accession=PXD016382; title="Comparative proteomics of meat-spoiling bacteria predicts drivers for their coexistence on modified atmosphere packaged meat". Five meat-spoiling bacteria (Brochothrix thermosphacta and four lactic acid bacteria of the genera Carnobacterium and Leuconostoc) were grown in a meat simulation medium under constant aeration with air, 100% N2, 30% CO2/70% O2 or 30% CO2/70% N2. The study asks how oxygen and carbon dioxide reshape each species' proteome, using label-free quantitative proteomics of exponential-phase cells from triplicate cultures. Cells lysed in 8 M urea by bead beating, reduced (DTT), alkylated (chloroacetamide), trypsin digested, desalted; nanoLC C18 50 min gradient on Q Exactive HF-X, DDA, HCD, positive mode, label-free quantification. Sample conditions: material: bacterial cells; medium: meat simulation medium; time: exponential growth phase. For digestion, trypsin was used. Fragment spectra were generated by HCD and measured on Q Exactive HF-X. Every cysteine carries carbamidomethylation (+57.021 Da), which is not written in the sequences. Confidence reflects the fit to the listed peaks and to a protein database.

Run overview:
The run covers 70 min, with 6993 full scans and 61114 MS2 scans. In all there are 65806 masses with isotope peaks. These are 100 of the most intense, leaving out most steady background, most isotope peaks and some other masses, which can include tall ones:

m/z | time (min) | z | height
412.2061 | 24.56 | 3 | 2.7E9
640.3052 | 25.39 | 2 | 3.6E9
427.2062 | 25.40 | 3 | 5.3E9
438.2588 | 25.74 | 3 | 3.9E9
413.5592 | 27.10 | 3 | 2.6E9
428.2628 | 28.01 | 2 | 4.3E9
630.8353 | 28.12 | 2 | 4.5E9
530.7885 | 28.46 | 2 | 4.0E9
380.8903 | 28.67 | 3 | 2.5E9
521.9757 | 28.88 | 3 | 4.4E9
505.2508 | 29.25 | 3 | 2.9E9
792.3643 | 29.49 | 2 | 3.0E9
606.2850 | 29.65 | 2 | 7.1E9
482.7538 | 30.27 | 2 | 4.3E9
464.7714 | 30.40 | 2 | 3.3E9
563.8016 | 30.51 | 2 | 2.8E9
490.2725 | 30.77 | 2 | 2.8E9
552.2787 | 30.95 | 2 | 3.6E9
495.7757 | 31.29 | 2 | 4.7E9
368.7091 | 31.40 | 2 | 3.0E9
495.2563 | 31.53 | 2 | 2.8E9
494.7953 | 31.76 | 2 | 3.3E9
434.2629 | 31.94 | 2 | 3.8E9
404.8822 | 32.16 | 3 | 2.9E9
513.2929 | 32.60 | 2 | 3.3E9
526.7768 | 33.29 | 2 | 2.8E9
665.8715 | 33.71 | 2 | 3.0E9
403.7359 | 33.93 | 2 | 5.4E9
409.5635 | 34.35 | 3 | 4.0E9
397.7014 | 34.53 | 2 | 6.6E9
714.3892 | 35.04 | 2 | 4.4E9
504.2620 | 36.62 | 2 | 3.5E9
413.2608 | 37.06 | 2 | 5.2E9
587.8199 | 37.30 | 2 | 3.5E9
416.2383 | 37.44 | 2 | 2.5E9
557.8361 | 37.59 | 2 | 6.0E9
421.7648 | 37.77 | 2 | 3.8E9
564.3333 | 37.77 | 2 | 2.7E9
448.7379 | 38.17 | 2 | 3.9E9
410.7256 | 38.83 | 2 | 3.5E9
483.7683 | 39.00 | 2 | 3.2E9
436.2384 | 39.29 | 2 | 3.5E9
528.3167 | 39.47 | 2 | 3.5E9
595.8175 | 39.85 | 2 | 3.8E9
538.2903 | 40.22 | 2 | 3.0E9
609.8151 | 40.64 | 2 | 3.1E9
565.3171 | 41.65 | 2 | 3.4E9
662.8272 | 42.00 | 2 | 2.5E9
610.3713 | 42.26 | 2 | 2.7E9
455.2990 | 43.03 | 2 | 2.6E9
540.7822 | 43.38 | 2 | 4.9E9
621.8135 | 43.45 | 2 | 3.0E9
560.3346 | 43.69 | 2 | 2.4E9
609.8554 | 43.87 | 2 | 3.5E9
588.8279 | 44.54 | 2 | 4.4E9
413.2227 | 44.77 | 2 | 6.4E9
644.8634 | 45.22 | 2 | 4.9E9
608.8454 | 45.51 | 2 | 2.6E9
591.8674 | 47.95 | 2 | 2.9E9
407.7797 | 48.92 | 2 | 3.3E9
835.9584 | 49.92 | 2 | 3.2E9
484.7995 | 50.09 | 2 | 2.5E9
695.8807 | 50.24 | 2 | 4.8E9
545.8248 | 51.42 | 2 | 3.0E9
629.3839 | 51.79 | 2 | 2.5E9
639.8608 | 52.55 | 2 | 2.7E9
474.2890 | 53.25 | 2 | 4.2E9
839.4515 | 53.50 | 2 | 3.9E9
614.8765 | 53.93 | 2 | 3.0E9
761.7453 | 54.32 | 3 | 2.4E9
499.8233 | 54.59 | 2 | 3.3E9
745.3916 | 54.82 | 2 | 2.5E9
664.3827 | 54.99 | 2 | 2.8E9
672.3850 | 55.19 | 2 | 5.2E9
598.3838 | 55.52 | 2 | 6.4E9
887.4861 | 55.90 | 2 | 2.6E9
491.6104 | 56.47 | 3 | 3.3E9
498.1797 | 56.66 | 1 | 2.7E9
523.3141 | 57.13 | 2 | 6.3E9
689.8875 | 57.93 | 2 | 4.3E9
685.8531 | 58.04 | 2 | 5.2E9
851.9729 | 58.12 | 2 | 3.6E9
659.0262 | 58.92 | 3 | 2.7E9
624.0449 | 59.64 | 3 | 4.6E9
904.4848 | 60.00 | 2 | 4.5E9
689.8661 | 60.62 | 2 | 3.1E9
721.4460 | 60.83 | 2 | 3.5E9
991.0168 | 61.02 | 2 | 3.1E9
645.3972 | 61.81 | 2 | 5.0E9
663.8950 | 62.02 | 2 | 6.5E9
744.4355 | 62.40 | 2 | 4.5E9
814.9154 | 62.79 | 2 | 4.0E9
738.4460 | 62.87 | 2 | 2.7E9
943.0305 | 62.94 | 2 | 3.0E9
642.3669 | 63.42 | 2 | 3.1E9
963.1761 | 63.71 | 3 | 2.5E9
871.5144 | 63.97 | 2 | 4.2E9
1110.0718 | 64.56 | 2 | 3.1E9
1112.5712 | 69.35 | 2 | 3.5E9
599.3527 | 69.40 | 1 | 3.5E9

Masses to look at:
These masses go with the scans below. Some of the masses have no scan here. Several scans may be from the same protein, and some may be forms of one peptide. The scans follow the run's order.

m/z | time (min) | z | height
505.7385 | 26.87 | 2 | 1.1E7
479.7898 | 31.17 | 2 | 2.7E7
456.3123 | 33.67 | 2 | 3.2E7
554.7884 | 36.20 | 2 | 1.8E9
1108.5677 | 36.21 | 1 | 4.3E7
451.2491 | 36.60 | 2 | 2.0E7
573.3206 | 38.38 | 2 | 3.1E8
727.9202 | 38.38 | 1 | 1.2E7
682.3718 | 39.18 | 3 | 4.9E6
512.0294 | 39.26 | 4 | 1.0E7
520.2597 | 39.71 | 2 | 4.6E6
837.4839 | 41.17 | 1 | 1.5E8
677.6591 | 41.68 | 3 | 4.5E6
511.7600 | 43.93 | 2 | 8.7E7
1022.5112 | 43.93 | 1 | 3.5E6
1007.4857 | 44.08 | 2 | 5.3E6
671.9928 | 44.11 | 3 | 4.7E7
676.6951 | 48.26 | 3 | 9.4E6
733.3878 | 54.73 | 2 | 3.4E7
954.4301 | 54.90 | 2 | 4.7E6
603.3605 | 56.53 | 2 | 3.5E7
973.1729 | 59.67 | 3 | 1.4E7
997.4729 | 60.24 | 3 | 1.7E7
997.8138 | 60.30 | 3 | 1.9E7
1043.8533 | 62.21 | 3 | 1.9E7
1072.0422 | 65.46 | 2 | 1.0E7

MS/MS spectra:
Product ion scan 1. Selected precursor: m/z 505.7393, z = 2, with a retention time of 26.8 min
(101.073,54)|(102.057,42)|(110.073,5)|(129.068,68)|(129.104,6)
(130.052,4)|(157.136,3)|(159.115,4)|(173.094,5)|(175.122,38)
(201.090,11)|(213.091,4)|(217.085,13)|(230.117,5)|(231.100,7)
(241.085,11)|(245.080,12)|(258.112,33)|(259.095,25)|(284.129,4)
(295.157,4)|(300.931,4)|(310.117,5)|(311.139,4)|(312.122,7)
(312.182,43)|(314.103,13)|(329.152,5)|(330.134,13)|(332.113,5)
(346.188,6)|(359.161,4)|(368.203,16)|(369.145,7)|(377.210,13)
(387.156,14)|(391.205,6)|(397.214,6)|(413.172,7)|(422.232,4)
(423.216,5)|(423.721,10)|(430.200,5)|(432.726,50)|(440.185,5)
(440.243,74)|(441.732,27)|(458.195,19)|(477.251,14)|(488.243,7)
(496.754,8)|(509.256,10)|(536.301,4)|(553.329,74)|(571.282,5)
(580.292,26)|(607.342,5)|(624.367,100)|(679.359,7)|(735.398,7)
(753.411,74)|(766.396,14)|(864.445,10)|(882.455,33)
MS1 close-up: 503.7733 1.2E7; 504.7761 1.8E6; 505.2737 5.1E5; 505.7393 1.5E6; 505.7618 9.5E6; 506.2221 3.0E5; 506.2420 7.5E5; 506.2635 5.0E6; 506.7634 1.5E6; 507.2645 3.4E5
Explained peaks: 175.122 y1 +R; 346.188 y3 +GN; 509.256 y4 +Y; 580.292 y5 +A; 679.359 y6 +V; 766.396 y7 +S; 245.080 b2 +DE; 332.113 b3 +S; 314.103 b3-H2O; 413.172 b4-H2O; 217.085 a2; 102.057 imm. E
Best hit: DESVAYGNR
Confidence in the match: very likely

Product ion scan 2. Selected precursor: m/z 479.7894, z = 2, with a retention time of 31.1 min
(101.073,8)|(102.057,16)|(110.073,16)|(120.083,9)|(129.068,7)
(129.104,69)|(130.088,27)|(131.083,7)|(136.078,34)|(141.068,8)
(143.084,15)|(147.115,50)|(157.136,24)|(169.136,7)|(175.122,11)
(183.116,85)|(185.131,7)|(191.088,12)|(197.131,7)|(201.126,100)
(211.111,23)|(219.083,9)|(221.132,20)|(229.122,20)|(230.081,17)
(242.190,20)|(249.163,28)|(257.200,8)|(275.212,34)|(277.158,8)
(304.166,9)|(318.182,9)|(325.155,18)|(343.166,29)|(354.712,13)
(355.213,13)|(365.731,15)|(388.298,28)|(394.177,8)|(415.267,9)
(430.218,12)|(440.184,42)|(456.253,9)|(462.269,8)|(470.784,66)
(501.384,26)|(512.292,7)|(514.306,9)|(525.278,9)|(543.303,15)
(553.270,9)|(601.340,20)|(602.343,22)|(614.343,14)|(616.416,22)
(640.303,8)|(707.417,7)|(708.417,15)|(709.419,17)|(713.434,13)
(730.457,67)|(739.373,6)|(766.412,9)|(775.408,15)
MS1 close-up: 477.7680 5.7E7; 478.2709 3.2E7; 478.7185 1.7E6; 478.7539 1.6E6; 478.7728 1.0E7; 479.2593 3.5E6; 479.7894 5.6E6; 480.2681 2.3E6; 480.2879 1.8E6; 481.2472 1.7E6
Explained peaks: 147.115 y1 +K; 275.212 y2 +K; 388.298 y3 +L; 501.384 y4 +I; 616.416 y5 +D; 730.457 y6 +N; 365.731 y6^2+; 415.267 y7^2+ +V; 229.122 b2 +EV; 343.166 b3 +N; 129.104 y1-H2O; 130.088 y1-NH3; 257.200 y2-H2O; 713.434 y6-NH3; 211.111 b2-H2O; 325.155 b3-H2O; 440.184 b4-H2O; 553.270 b5-H2O; 102.057 a1; 201.126 a2; 470.784 p-H2O^2+; 230.081 internal-ND; 242.190 internal-LK; 456.253 internal-NDIL
Best hit: EVNDILKK
Confidence in the match: near certain

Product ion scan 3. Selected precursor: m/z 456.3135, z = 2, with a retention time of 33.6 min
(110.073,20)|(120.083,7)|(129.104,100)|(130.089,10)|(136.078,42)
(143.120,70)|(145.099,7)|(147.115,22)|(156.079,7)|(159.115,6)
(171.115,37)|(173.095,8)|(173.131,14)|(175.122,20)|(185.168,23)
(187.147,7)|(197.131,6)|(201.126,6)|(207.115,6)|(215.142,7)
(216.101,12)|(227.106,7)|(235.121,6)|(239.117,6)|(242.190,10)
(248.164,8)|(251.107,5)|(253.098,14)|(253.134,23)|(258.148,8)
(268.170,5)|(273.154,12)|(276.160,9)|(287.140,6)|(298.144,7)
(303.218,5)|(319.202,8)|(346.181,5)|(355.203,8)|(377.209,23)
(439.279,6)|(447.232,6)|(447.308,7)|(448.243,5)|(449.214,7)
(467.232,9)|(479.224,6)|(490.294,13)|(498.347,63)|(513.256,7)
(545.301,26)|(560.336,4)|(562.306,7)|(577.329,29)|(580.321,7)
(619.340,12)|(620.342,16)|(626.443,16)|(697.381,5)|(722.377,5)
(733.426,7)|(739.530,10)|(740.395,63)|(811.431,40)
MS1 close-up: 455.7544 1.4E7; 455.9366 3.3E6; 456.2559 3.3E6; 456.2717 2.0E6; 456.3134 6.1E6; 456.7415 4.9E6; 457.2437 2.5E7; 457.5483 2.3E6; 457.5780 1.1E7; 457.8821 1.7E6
Explained peaks: 175.122 y1 +R; 498.347 y4 +PII; 626.443 y5 +K; 739.530 y6 +L; 173.095 b2 +AT; 268.170 b3-H2O; 145.099 a2; 447.308 p-H2O^2+
Best hit: ATLKPIIR
Confidence in the match: very likely

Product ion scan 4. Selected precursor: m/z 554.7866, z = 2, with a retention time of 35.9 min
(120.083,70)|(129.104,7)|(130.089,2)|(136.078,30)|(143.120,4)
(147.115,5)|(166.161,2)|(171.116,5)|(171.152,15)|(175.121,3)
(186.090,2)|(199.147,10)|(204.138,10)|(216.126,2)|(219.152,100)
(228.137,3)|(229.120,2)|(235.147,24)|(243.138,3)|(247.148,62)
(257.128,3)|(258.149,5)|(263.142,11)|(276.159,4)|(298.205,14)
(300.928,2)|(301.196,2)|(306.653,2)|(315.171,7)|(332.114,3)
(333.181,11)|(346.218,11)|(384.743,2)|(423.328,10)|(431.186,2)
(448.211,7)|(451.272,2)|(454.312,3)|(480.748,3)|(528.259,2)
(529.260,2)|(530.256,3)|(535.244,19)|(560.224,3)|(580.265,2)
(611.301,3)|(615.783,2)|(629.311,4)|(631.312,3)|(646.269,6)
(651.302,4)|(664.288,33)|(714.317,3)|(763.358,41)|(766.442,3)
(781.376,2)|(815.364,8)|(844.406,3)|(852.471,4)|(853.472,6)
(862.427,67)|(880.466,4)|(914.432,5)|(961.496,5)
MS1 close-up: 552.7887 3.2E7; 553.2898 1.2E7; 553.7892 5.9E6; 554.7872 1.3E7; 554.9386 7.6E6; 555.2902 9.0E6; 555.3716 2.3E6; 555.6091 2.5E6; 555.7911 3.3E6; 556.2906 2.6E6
Explained peaks: 147.115 y1 +K; 204.138 y2 +G; 333.181 y3 +E; 448.211 y4 +D; 535.244 y5 +S; 664.288 y6 +E; 763.358 y7 +V; 862.427 y8 +V; 961.496 y9 +V; 247.148 b2 +FV; 346.218 b3 +V; 129.104 y1-H2O; 130.089 y1-NH3; 315.171 y3-H2O; 431.186 y4-NH3; 219.152 a2; 171.152 internal-VV-CO; 199.147 internal-VV; 229.120 internal-VE; 332.114 internal-ESD; 120.083 imm. F
Best hit: FVVVESDEGK
Confidence in the match: near certain

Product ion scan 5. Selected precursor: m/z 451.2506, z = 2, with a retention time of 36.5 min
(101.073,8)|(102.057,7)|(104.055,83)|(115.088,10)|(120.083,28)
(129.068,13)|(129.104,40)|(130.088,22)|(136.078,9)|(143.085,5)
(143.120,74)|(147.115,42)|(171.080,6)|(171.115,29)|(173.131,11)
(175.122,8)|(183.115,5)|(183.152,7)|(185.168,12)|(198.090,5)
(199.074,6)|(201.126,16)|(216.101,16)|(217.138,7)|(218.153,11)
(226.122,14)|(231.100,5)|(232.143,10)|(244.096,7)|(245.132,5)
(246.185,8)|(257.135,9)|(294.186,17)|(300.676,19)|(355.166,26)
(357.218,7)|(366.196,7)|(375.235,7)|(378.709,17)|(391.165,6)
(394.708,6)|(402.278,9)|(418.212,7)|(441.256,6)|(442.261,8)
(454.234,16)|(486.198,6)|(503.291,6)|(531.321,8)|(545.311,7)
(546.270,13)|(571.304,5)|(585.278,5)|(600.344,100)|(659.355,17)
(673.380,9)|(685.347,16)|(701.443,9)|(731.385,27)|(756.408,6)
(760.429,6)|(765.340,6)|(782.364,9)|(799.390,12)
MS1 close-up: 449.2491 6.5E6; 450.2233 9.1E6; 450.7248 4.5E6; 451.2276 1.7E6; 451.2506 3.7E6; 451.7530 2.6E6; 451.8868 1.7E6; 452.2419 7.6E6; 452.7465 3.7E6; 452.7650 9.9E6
Explained peaks: 147.115 y1 +K; 246.185 y2 +V; 503.291 y4 +QE; 600.344 y5 +P; 300.676 y5^2+; 731.385 y6 +M; 366.196 y6^2+; 171.115 b2 +GL; 129.104 y1-H2O; 130.088 y1-NH3; 357.218 y3-H2O; 143.120 a2; 226.122 internal-PQ; 355.166 internal-PQE; 454.234 internal-PQEV; 101.073 imm. Q; 102.057 imm. E; 104.055 imm. M
Best hit: GLMPQEVK
Confidence in the match: likely

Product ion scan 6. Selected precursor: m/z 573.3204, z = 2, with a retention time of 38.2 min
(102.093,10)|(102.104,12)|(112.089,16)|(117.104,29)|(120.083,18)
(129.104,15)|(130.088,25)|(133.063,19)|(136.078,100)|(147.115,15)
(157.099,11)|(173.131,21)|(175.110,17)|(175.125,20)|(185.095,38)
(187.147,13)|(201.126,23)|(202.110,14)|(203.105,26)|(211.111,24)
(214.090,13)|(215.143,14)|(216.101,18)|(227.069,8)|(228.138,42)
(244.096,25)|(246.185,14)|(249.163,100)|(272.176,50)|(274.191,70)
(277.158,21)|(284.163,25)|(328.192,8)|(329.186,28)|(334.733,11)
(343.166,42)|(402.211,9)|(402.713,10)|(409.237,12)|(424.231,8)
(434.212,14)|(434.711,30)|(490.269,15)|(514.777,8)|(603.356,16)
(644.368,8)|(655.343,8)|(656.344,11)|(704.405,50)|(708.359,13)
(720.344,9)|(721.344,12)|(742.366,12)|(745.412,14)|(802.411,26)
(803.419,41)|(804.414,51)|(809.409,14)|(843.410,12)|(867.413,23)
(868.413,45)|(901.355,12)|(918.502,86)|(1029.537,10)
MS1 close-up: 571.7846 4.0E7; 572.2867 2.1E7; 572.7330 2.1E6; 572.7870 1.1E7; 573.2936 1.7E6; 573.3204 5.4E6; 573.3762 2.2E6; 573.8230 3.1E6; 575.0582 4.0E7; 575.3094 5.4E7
Explained peaks: 274.191 y2 +VR; 490.269 y4 +TD; 603.356 y5 +I; 704.405 y6 +T; 918.502 y8 +DV; 228.138 b2 +VQ; 343.166 b3 +D; 1029.537 y9-NH3; 514.777 y9-H2O^2+; 211.111 b2-NH3; 112.089 imm. R-NH3
Best hit: VQDVTITDVR
Confidence in the match: near certain

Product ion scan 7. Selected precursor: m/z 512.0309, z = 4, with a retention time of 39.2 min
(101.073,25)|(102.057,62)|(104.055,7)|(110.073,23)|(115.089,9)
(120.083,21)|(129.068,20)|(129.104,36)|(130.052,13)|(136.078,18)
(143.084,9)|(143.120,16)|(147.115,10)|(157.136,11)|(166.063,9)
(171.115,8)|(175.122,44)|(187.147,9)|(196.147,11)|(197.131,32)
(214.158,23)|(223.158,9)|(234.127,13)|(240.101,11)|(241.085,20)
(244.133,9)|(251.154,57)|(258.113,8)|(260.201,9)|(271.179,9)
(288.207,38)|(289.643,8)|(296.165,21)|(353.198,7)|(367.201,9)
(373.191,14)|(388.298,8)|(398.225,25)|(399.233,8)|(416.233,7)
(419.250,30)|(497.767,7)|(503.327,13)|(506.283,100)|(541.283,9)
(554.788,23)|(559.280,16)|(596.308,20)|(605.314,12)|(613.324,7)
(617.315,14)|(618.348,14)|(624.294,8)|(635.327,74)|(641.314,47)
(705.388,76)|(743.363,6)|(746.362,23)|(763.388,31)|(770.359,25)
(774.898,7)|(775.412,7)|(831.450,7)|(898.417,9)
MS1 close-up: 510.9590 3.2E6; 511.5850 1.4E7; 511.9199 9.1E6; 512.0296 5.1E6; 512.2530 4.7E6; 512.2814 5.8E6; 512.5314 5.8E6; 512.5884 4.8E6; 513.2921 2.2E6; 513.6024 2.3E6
Explained peaks: 147.115 y1 +K; 260.201 y2 +L; 388.298 y3 +K; 503.327 y4 +D; 705.388 y6 +SD; 353.198 y6^2+; 774.898 y13^2+; 129.104 y1-H2O; 296.165 b3-NH3; 367.201 b4-NH3; 416.233 b8-H2O^2+; 497.767 b9-H2O^2+; 554.788 b10-H2O^2+; 605.314 b11-H2O^2+; 101.073 a1; 214.158 a2; 110.073 imm. H; 136.078 imm. Y
Best hit: QIAALTNHYNTISDDKLK
Confidence in the match: very likely
Looks chimeric with: LHFNEEQESMIR/3 at m/z 511.58, with 175.122 y1; 251.154 b2; 288.207 y2; 398.225 b3; 419.250 y3; 506.283 y4; 635.327 y5; 641.314 b5; 763.388 y6; 770.359 b6; 898.417 b7

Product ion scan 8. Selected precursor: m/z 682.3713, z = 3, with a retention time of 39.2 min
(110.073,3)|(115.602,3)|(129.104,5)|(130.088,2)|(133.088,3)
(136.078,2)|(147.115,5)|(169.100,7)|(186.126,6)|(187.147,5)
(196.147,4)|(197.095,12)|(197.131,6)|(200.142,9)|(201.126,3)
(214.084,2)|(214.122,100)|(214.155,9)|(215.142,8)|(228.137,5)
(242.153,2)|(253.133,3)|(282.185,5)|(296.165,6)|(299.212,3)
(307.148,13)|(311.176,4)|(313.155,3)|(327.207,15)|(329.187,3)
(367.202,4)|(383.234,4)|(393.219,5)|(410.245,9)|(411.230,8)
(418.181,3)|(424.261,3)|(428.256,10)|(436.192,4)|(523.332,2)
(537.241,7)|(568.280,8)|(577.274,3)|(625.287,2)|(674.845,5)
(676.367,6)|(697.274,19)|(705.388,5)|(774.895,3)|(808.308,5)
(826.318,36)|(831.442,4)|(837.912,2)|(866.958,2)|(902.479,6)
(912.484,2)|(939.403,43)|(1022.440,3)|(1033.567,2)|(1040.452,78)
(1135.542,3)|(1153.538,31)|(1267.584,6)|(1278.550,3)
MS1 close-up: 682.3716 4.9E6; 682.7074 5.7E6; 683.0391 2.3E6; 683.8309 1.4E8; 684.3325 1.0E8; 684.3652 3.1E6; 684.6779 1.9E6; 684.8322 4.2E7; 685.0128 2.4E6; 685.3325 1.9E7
Same neutral mass as scan 7, in a different charge state and at about the same time. Recurring here: that scan's y1, y6 and y13^2+.
Explained peaks: 147.115 y1 +K; 705.388 y6; 1033.567 y9 +NTI; 774.895 y13^2+; 831.442 y14^2+ +L; 866.958 y15^2+ +A; 902.479 y16^2+ +A; 242.153 b2 +QI; 129.104 y1-H2O; 130.088 y1-NH3; 296.165 b3-NH3; 367.202 b4-NH3; 214.155 a2; 676.367 p-H2O^3+; 110.073 imm. H; 136.078 imm. Y
Best hit: QIAALTNHYNTISDDKLK
Confidence in the match: very likely

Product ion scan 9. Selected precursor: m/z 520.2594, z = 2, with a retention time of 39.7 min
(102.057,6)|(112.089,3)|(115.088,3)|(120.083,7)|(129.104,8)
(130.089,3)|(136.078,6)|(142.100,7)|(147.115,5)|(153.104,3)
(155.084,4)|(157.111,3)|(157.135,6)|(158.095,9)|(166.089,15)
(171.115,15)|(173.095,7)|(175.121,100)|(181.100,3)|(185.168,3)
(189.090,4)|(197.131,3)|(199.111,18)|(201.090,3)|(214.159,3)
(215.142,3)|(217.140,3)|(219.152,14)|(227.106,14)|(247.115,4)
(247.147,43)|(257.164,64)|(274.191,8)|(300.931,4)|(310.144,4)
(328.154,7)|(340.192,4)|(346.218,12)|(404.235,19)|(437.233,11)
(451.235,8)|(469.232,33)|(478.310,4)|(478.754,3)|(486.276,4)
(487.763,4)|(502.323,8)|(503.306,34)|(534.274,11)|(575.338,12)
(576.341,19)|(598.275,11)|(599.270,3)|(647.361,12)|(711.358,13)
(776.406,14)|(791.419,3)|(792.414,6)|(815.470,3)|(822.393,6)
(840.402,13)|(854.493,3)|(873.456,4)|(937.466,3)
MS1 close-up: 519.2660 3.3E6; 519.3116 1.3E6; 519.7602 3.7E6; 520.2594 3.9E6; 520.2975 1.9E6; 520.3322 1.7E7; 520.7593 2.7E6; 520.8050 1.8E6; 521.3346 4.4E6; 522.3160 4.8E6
Explained peaks: 175.121 y1 +R; 451.235 y3 +FE; 598.275 y4 +M[Oxidation]; 711.358 y5 +I; 840.402 y6 +E; 469.232 y7^2+ +P; 199.111 b2 +TP; 328.154 b3 +E; 157.111 y1-H2O; 158.095 y1-NH3; 534.274 y4-CH4SO; 647.361 y5-CH4SO; 776.406 y6-CH4SO; 822.393 y6-H2O; 873.456 y7-CH4SO; 437.233 y7-CH4SO^2+; 181.100 b2-H2O; 310.144 b3-H2O; 171.115 a2; 340.192 internal-PEI; 102.057 imm. E; 112.089 imm. R-NH3; 120.083 imm. F
Best hit: TPEIM[Oxidation]FER with an M+1 precursor
Confidence in the match: near certain

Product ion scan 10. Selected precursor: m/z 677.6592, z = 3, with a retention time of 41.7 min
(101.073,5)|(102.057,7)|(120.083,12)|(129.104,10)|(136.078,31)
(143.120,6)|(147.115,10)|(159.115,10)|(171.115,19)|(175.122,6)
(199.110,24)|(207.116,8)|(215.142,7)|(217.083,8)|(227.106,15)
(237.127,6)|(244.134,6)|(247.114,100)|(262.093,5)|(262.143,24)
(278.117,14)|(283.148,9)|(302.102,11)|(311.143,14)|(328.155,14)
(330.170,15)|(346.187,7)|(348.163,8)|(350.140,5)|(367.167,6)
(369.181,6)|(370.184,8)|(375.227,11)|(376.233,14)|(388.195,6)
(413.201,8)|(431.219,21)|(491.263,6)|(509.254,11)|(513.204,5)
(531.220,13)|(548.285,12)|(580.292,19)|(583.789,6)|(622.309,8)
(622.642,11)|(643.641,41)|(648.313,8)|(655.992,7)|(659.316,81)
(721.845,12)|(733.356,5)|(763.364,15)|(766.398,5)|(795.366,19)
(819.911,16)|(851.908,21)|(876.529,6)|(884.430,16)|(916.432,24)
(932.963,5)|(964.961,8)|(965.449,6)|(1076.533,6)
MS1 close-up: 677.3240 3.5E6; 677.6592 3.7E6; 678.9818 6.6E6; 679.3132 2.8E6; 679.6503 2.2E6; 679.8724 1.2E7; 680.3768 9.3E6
Explained peaks: 175.122 y1 +R; 346.187 y3 +GN; 509.254 y4 +Y; 580.292 y5 +A; 766.398 y7 +SV; 583.789 y10^2+ +RDE; 648.313 y11^2+ +E; 721.845 y12^2+ +F; 795.366 y13^2+ +M[Oxidation]; 851.908 y14^2+ +I; 916.432 y15^2+ +E; 964.961 y16^2+ +P; 643.641 y16^3+; 199.110 b2 +TP; 328.155 b3 +E; 763.364 y13-CH4SO^2+; 819.911 y14-CH4SO^2+; 884.430 y15-CH4SO^2+; 932.963 y16-CH4SO^2+; 171.115 a2; 655.992 p-CH4SO^3+; 102.057 imm. E; 120.083 imm. F; 136.078 imm. Y
Best hit: TPEIM[Oxidation]FERDESVAYGNR with an M+1 precursor
Confidence in the match: near certain

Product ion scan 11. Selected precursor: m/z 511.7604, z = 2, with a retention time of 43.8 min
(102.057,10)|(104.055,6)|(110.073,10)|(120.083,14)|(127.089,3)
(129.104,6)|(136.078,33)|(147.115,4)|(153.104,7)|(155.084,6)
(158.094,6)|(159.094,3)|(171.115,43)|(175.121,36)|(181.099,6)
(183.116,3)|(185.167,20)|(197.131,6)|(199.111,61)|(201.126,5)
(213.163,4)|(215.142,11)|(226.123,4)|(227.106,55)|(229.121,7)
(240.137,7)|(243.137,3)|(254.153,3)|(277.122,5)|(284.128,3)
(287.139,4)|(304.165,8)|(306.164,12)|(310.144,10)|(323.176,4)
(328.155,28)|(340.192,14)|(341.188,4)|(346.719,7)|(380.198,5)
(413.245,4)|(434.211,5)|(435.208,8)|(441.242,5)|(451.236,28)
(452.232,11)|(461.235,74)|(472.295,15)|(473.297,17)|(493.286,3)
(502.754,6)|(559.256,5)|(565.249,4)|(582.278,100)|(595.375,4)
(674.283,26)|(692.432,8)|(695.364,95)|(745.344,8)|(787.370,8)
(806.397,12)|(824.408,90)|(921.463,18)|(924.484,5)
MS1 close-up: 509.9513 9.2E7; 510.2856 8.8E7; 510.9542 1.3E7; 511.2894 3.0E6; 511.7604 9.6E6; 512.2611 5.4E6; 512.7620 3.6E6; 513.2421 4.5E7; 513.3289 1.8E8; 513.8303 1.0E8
Explained peaks: 175.121 y1 +R; 304.165 y2 +E; 451.236 y3 +F; 582.278 y4 +M; 695.364 y5 +I; 824.408 y6 +E; 921.463 y7 +P; 461.235 y7^2+; 199.111 b2 +TP; 328.155 b3 +E; 441.242 b4 +I; 158.094 y1-NH3; 287.139 y2-NH3; 434.211 y3-NH3; 565.249 y4-NH3; 806.397 y6-H2O; 452.232 y7-H2O^2+; 181.099 b2-H2O; 310.144 b3-H2O; 171.115 a2; 413.245 a4; 502.754 p-H2O^2+; 215.142 internal-EI-CO; 227.106 internal-PE; 243.137 internal-EI; 277.122 internal-FE; 340.192 internal-PEI; 102.057 imm. E; 104.055 imm. M; 120.083 imm. F
Best hit: TPEIMFER
Confidence in the match: near certain

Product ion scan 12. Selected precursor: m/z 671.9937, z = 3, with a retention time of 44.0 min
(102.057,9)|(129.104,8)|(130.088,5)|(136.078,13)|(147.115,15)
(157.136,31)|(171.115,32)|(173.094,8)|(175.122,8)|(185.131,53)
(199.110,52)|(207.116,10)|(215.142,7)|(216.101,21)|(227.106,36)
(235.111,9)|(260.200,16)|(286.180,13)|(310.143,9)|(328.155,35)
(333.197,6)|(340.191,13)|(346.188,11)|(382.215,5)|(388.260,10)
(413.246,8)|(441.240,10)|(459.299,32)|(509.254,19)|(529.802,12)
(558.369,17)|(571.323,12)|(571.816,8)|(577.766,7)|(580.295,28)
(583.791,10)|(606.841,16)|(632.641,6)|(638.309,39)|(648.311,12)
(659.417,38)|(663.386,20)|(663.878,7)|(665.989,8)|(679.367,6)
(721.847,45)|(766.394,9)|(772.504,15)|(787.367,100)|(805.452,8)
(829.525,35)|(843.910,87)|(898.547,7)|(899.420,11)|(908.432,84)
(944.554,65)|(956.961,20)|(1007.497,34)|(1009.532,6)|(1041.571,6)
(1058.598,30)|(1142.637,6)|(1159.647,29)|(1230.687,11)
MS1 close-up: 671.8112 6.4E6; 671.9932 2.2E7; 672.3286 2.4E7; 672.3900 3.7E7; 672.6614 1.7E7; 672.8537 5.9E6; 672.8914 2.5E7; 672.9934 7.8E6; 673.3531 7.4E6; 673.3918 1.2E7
Against scan 11, the neutral mass is about 991.45 Da heavier. The peaks in common include scan 11's b2, b3, b4 and y1. Moved by the same mass, divided by the ion's charge: scan 11's y7^2+ to 956.961 (y16^2+ here).
Explained peaks: 175.122 y1 +R; 346.188 y3 +GN; 509.254 y4 +Y; 580.295 y5 +A; 679.367 y6 +V; 766.394 y7 +S; 583.791 y10^2+ +RDE; 648.311 y11^2+ +E; 721.847 y12^2+ +F; 787.367 y13^2+ +M; 843.910 y14^2+ +I; 908.432 y15^2+ +E; 956.961 y16^2+ +P; 638.309 y16^3+; 199.110 b2 +TP; 328.155 b3 +E; 441.240 b4 +I; 899.420 y15-H2O^2+; 310.143 b3-H2O; 171.115 a2; 413.246 a4; 665.989 p-H2O^3+; 207.116 internal-AY-CO; 227.106 internal-PE; 235.111 internal-AY; 340.191 internal-PEI; 102.057 imm. E; 136.078 imm. Y
Best hit: TPEIMFERDESVAYGNR
Confidence in the match: near certain

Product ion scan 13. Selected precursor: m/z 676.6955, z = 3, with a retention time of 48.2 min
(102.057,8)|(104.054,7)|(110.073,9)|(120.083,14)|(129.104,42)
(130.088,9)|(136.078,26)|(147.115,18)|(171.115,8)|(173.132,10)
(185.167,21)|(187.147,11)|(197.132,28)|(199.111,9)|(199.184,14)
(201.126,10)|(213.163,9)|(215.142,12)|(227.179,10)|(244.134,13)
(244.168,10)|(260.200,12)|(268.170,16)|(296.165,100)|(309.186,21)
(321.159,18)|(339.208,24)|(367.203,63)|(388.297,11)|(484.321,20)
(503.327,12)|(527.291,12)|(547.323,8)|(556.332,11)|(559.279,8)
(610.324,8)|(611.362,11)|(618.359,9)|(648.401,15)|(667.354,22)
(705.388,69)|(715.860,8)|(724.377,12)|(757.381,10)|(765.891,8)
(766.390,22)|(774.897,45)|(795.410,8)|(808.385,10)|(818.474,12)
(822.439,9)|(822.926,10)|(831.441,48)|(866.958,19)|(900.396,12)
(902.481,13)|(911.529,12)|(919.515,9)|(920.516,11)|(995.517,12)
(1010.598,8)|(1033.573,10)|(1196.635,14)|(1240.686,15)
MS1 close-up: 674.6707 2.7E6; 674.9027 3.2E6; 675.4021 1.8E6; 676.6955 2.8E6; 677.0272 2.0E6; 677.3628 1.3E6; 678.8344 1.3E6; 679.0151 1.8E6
Compared with scan 8, this peptide measures about 17.03 Da lighter. Shared peaks include scan 8's y1, y6, y9, y13^2+, y14^2+, y15^2+ and y16^2+.
Explained peaks: 147.115 y1 +K; 260.200 y2 +L; 388.297 y3 +K; 503.327 y4 +D; 618.359 y5 +D; 705.388 y6 +S; 818.474 y7 +I; 919.515 y8 +T; 1033.573 y9 +N; 1196.635 y10 +Y; 667.354 y11^2+ +H; 724.377 y12^2+ +N; 774.897 y13^2+ +T; 831.441 y14^2+ +L; 866.958 y15^2+ +A; 902.481 y16^2+ +A; 296.165 b3 +[Gln->pyro-Glu]-QIA; 367.203 b4 +A; 995.517 b9; 129.104 y1-H2O; 130.088 y1-NH3; 715.860 y12-NH3^2+; 765.891 y13-H2O^2+; 766.390 y13-NH3^2+; 822.439 y14-H2O^2+; 822.926 y14-NH3^2+; 197.132 a2; 268.170 a3; 339.208 a4; 173.132 internal-IS-CO; 187.147 internal-LT-CO; 201.126 internal-IS; 215.142 internal-LT; 244.134 internal-DK; 110.073 imm. H; 136.078 imm. Y
Best hit: [Gln->pyro-Glu]-QIAALTNHYNTISDDKLK
Confidence in the match: near certain

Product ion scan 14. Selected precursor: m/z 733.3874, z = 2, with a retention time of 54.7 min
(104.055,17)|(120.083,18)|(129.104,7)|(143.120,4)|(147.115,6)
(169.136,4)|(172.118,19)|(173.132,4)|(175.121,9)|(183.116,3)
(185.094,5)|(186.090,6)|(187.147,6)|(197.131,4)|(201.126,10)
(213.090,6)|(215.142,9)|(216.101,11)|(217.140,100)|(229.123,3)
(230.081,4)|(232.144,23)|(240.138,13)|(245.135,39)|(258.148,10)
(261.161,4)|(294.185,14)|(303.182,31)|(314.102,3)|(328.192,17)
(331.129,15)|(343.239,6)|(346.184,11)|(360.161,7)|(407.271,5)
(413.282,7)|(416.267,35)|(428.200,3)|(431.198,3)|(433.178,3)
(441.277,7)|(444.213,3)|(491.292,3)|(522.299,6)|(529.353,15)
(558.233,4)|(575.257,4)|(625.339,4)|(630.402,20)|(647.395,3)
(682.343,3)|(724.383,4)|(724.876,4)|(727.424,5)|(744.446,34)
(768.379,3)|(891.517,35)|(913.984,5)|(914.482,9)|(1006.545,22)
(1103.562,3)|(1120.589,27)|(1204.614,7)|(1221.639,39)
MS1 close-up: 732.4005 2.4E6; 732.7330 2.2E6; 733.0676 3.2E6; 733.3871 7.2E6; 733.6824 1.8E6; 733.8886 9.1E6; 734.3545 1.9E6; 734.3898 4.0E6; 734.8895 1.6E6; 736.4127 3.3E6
Explained peaks: 175.121 y1 +R; 232.144 y2 +G; 303.182 y3 +A; 416.267 y4 +L; 529.353 y5 +I; 630.402 y6 +T; 744.446 y7 +N; 891.517 y8 +F; 1006.545 y9 +D; 1120.589 y10 +N; 1221.639 y11 +T; 245.135 b2 +ML; 346.184 b3 +T; 575.257 b5 +ND; 727.424 y7-NH3; 1103.562 y10-NH3; 1204.614 y11-NH3; 558.233 b5-NH3; 217.140 a2; 724.383 p-H2O^2+; 724.876 p-NH3^2+; 187.147 internal-LT-CO; 197.131 internal-LT-H2O; 215.142 internal-LT; 216.101 internal-TN; 230.081 internal-ND; 331.129 internal-TND; 444.213 internal-LTND; 104.055 imm. M; 120.083 imm. F
Best hit: MLTNDFNTILAGR
Confidence in the match: near certain

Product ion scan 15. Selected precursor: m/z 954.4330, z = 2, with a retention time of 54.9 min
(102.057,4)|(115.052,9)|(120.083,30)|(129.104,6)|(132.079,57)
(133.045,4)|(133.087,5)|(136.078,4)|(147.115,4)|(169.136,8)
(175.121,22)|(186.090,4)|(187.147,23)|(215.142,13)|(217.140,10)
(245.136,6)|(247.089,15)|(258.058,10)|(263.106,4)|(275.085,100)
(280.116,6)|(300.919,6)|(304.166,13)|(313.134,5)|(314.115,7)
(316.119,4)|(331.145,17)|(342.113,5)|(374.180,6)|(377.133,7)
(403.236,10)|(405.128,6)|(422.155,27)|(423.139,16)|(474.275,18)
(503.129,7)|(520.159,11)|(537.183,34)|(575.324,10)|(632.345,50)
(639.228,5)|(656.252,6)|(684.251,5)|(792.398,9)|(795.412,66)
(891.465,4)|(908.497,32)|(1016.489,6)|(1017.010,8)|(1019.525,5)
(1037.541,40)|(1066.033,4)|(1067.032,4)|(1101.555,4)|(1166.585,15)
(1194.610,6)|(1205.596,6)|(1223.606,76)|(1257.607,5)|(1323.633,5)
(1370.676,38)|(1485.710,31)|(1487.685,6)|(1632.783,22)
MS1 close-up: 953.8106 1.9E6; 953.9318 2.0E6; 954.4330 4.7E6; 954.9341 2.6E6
Explained peaks: 175.121 y1 +R; 304.166 y2 +E; 403.236 y3 +V; 474.275 y4 +A; 575.324 y5 +T; 632.345 y6 +G; 795.412 y7 +Y; 908.497 y8 +I; 1037.541 y9 +E; 1166.585 y10 +E; 1223.606 y11 +G; 1370.676 y12 +F; 1485.710 y13 +D; 1632.783 y14 +F; 275.085 b2 +NC; 422.155 b3 +F; 537.183 b4 +D; 684.251 b5 +F; 891.465 y8-NH3; 1019.525 y9-H2O; 1205.596 y11-H2O; 258.058 b2-NH3; 405.128 b3-NH3; 520.159 b4-NH3; 247.089 a2; 263.106 internal-FD; 316.119 internal-GEE; 423.139 internal-CFD; 102.057 imm. E; 120.083 imm. F; 133.045 imm. C(cam); 136.078 imm. Y
Best hit: NCFDFGEEIYGTAVER with an M+1 precursor
Confidence in the match: near certain

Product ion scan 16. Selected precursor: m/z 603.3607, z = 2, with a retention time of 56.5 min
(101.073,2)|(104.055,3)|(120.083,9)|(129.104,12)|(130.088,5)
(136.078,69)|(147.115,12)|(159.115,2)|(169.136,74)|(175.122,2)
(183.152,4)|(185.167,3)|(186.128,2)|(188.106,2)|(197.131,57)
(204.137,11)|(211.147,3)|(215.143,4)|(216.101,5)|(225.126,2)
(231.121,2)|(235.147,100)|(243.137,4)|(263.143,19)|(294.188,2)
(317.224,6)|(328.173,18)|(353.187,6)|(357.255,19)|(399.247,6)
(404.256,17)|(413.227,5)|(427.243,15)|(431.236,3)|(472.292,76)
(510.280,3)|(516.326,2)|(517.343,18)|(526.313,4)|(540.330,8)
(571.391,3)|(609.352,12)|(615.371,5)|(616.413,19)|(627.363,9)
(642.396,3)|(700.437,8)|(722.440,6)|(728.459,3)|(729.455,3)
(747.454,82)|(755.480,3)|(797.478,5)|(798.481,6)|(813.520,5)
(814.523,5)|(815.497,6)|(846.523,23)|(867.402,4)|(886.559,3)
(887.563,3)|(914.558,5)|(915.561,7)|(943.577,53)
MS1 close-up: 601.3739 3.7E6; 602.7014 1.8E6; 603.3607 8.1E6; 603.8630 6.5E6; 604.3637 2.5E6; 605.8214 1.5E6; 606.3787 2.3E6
Explained peaks: 147.115 y1 +K; 204.137 y2 +G; 317.224 y3 +I; 404.256 y4 +S; 517.343 y5 +L; 616.413 y6 +V; 747.454 y7 +M; 846.523 y8 +V; 943.577 y9 +P; 472.292 y9^2+; 263.143 b2 +YV; 129.104 y1-H2O; 130.088 y1-NH3; 186.128 y2-H2O; 235.147 a2; 169.136 internal-VP-CO; 197.131 internal-VP; 231.121 internal-VM; 328.173 internal-PVM; 427.243 internal-VPVM; 431.236 internal-MVLS; 540.330 internal-PVMVL; 627.363 internal-PVMVLS; 104.055 imm. M; 136.078 imm. Y
Best hit: YVPVMVLSIGK
Confidence in the match: near certain

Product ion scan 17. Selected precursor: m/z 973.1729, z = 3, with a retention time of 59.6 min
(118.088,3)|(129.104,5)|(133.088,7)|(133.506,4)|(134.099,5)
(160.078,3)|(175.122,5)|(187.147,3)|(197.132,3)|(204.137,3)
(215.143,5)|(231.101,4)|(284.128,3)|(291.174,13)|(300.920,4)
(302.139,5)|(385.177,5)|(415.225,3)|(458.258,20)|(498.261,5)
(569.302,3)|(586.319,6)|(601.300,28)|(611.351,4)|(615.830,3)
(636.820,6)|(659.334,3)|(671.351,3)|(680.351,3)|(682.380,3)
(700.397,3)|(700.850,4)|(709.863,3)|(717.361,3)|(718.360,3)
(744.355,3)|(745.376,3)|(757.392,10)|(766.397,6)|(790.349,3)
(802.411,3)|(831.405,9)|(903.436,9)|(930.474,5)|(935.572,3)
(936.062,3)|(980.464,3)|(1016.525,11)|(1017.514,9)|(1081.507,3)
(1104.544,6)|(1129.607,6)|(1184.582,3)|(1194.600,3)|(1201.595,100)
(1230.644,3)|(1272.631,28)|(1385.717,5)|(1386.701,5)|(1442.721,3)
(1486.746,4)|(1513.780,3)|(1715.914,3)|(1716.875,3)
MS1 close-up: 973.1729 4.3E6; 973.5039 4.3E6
Explained peaks: 175.122 y1 +R; 586.319 y4 +QPW; 717.361 y5 +M; 831.405 y6 +N; 930.474 y7 +V; 1017.514 y8 +S; 1104.544 y9 +S; 1201.595 y10 +P; 601.300 y10^2+; 1272.631 y11 +A; 636.820 y11^2+; 1385.717 y12 +L; 718.360 b6; 903.436 b8 +NA; 1016.525 b9 +I; 1129.607 b10 +L; 1230.644 b11 +T; 615.830 b11^2+; 680.351 b12^2+ +E; 766.397 b14^2+ +AT; 1715.914 b16 +LA; 569.302 b5-H2O; 671.351 b12-H2O^2+; 1513.780 b14-H2O; 757.392 b14-H2O^2+; 187.147 internal-LT-CO; 197.132 internal-LT-H2O; 215.143 internal-LT; 231.101 internal-TE; 284.128 internal-TEA-H2O; 302.139 internal-TEA; 415.225 internal-LTEA
Best hit: ISKEEMNAILTEATLAPSSVNMQPWR with an M+1 precursor
Confidence in the match: near certain

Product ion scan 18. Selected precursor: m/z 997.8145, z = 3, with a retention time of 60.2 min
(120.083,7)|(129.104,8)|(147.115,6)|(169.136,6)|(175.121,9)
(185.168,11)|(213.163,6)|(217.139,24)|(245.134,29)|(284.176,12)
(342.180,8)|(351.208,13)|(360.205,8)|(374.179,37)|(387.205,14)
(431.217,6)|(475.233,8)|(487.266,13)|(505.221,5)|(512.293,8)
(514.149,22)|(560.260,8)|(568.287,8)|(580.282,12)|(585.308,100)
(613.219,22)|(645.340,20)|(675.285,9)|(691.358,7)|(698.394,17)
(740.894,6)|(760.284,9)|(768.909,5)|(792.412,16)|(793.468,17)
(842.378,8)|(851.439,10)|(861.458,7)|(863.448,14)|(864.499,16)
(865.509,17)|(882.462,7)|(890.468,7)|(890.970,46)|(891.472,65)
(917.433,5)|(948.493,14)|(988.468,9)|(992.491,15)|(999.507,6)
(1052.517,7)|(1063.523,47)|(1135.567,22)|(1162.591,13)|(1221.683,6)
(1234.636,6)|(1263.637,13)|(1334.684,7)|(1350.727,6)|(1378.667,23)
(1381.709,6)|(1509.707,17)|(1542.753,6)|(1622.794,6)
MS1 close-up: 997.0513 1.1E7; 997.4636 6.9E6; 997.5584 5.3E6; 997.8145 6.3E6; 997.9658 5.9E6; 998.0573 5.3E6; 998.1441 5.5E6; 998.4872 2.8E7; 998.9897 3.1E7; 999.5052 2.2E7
Explained peaks: 175.121 y1 +R; 360.205 y3 +AN; 475.233 y4 +D; 645.340 y6 +GL; 792.412 y7 +F; 863.448 y8 +A; 992.491 y9 +E; 1063.523 y10 +A; 842.378 b7; 1052.517 b9 +PI; 120.083 imm. F
Best hit: KYGYDTNPIGGFEEDQLAEAFGLDANR with an M+1 precursor
Confidence in the match: very likely

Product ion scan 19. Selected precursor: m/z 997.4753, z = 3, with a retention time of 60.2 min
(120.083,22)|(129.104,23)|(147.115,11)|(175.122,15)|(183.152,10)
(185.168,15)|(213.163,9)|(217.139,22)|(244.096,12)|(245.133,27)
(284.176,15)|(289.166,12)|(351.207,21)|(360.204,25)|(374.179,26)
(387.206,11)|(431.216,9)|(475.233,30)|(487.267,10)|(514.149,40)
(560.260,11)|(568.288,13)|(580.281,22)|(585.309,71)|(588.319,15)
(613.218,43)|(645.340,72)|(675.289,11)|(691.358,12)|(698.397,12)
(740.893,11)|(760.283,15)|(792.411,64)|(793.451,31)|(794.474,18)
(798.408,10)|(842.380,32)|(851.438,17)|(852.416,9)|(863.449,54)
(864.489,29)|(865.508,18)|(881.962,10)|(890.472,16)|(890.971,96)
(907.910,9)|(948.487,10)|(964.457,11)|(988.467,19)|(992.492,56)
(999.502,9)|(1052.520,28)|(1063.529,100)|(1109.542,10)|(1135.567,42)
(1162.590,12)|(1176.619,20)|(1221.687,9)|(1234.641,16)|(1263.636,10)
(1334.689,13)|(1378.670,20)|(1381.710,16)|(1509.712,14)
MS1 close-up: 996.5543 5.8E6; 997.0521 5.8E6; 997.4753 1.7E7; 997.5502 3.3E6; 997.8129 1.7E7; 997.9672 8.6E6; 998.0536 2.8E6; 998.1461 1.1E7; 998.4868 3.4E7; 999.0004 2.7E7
Explained peaks: 175.122 y1 +R; 289.166 y2 +N; 360.204 y3 +A; 475.233 y4 +D; 588.319 y5 +L; 645.340 y6 +G; 792.411 y7 +F; 863.449 y8 +A; 992.492 y9 +E; 1063.529 y10 +A; 1176.619 y11 +L; 842.380 b7; 1052.520 b9 +PI; 1109.542 b10 +G; 907.910 b16^2+; 964.457 b17^2+ +L; 120.083 imm. F
Best hit: KYGYDTNPIGGFEEDQLAEAFGLDANR
Confidence in the match: near certain

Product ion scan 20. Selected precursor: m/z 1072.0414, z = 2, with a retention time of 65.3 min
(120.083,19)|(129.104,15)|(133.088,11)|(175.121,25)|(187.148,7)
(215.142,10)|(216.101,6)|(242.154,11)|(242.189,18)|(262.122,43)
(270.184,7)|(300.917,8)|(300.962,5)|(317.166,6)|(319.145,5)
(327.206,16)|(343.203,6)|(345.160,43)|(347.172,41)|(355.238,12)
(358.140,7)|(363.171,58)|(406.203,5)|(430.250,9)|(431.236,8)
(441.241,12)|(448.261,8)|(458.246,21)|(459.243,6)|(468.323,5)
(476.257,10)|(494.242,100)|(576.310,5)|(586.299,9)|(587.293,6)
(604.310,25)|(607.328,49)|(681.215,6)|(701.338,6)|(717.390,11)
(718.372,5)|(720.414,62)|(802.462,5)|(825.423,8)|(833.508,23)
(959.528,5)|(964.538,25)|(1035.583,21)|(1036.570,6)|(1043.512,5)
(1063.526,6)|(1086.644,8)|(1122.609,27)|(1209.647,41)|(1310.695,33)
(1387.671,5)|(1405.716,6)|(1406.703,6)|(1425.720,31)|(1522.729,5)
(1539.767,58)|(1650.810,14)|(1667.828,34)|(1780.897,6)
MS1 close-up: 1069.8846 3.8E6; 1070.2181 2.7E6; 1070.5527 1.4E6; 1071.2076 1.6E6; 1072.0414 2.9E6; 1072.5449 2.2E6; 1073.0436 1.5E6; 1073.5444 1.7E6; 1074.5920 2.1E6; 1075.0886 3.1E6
Explained peaks: 175.121 y1 +R; 347.172 y3 +GD; 494.242 y4 +F; 607.328 y5 +I; 720.414 y6 +L; 964.538 y8 +MI; 1035.583 y9 +A; 1122.609 y10 +S; 1209.647 y11 +S; 1310.695 y12 +T; 1425.720 y13 +D; 1539.767 y14 +N; 1667.828 y15 +Q; 262.122 b2 +FN; 363.171 b3 +T; 476.257 b4 +L; 1522.729 y14-NH3; 1650.810 y15-NH3; 345.160 b3-H2O; 458.246 b4-H2O; 587.293 b5-NH3; 701.338 b6-NH3; 448.261 a4; 1063.526 p-NH3^2+; 187.148 internal-TL-CO; 215.142 internal-TL; 216.101 internal-NT; 242.154 internal-LQ; 343.203 internal-TLQ; 358.140 internal-QND; 120.083 imm. F
Best hit: FNTLQNDTSSAMILIFGDR
Confidence in the match: near certain

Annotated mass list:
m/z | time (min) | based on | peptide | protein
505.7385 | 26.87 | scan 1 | DESVAYGNR | rbfA
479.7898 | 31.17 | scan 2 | EVNDILKK | rbfA
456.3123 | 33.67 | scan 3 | ATLKPIIR | Nitroreductase family protein (A0A5F0MFJ2)
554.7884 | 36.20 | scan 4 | FVVVESDEGK | Nitroreductase family protein (A0A5F0MFJ2)
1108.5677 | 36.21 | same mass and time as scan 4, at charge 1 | FVVVESDEGK | Nitroreductase family protein (A0A5F0MFJ2)
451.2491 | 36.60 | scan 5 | GLMPQEVK (uncertain) | Nitroreductase family protein (A0A5F0MFJ2), if the peptide is right
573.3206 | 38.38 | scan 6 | VQDVTITDVR | rbfA
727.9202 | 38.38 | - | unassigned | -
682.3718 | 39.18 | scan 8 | QIAALTNHYNTISDDKLK | Nitroreductase family protein (A0A5F0MFJ2)
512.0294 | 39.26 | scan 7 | QIAALTNHYNTISDDKLK | Nitroreductase family protein (A0A5F0MFJ2)
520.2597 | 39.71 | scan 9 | TPEIM[Oxidation]FER with an M+1 precursor | rbfA
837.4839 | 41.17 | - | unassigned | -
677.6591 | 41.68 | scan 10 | TPEIM[Oxidation]FERDESVAYGNR with an M+1 precursor | rbfA
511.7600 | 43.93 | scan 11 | TPEIMFER | rbfA
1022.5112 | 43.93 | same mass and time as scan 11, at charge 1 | TPEIMFER | rbfA
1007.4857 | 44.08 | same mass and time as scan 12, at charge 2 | TPEIMFERDESVAYGNR | rbfA
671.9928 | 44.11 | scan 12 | TPEIMFERDESVAYGNR | rbfA
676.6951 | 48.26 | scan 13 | [Gln->pyro-Glu]-QIAALTNHYNTISDDKLK | Nitroreductase family protein (A0A5F0MFJ2)
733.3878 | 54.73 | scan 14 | MLTNDFNTILAGR | Nitroreductase family protein (A0A5F0MFJ2)
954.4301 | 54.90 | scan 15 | NCFDFGEEIYGTAVER with an M+1 precursor | Nitroreductase family protein (A0A5F0MFJ2)
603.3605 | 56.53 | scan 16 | YVPVMVLSIGK | Nitroreductase family protein (A0A5F0MFJ2)
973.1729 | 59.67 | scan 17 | ISKEEMNAILTEATLAPSSVNMQPWR with an M+1 precursor | Nitroreductase family protein (A0A5F0MFJ2)
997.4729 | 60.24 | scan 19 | KYGYDTNPIGGFEEDQLAEAFGLDANR | Nitroreductase family protein (A0A5F0MFJ2)
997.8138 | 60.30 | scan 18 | KYGYDTNPIGGFEEDQLAEAFGLDANR with an M+1 precursor | Nitroreductase family protein (A0A5F0MFJ2)
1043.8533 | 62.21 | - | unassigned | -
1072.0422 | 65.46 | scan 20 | FNTLQNDTSSAMILIFGDR | Nitroreductase family protein (A0A5F0MFJ2)

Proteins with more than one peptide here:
- Scans 1, 2, 6, 9, 10, 11 and 12: 5 peptides of Ribosome-binding factor A (rbfA, A0A2R8A0H9). These scans cover residues 16-23, 30-39 and 88-104 of its 115 residues.
- Scans 3, 4, 7, 8, 13, 14, 15, 16, 17, 18, 19 and 20: 9 peptides of Nitroreductase family protein (CKN69_05850, A0A5F0MFJ2). These scans cover residues 1-13, 25-103, 114-131 and 151-188 of its 208 residues. Scan 5 may belong here too.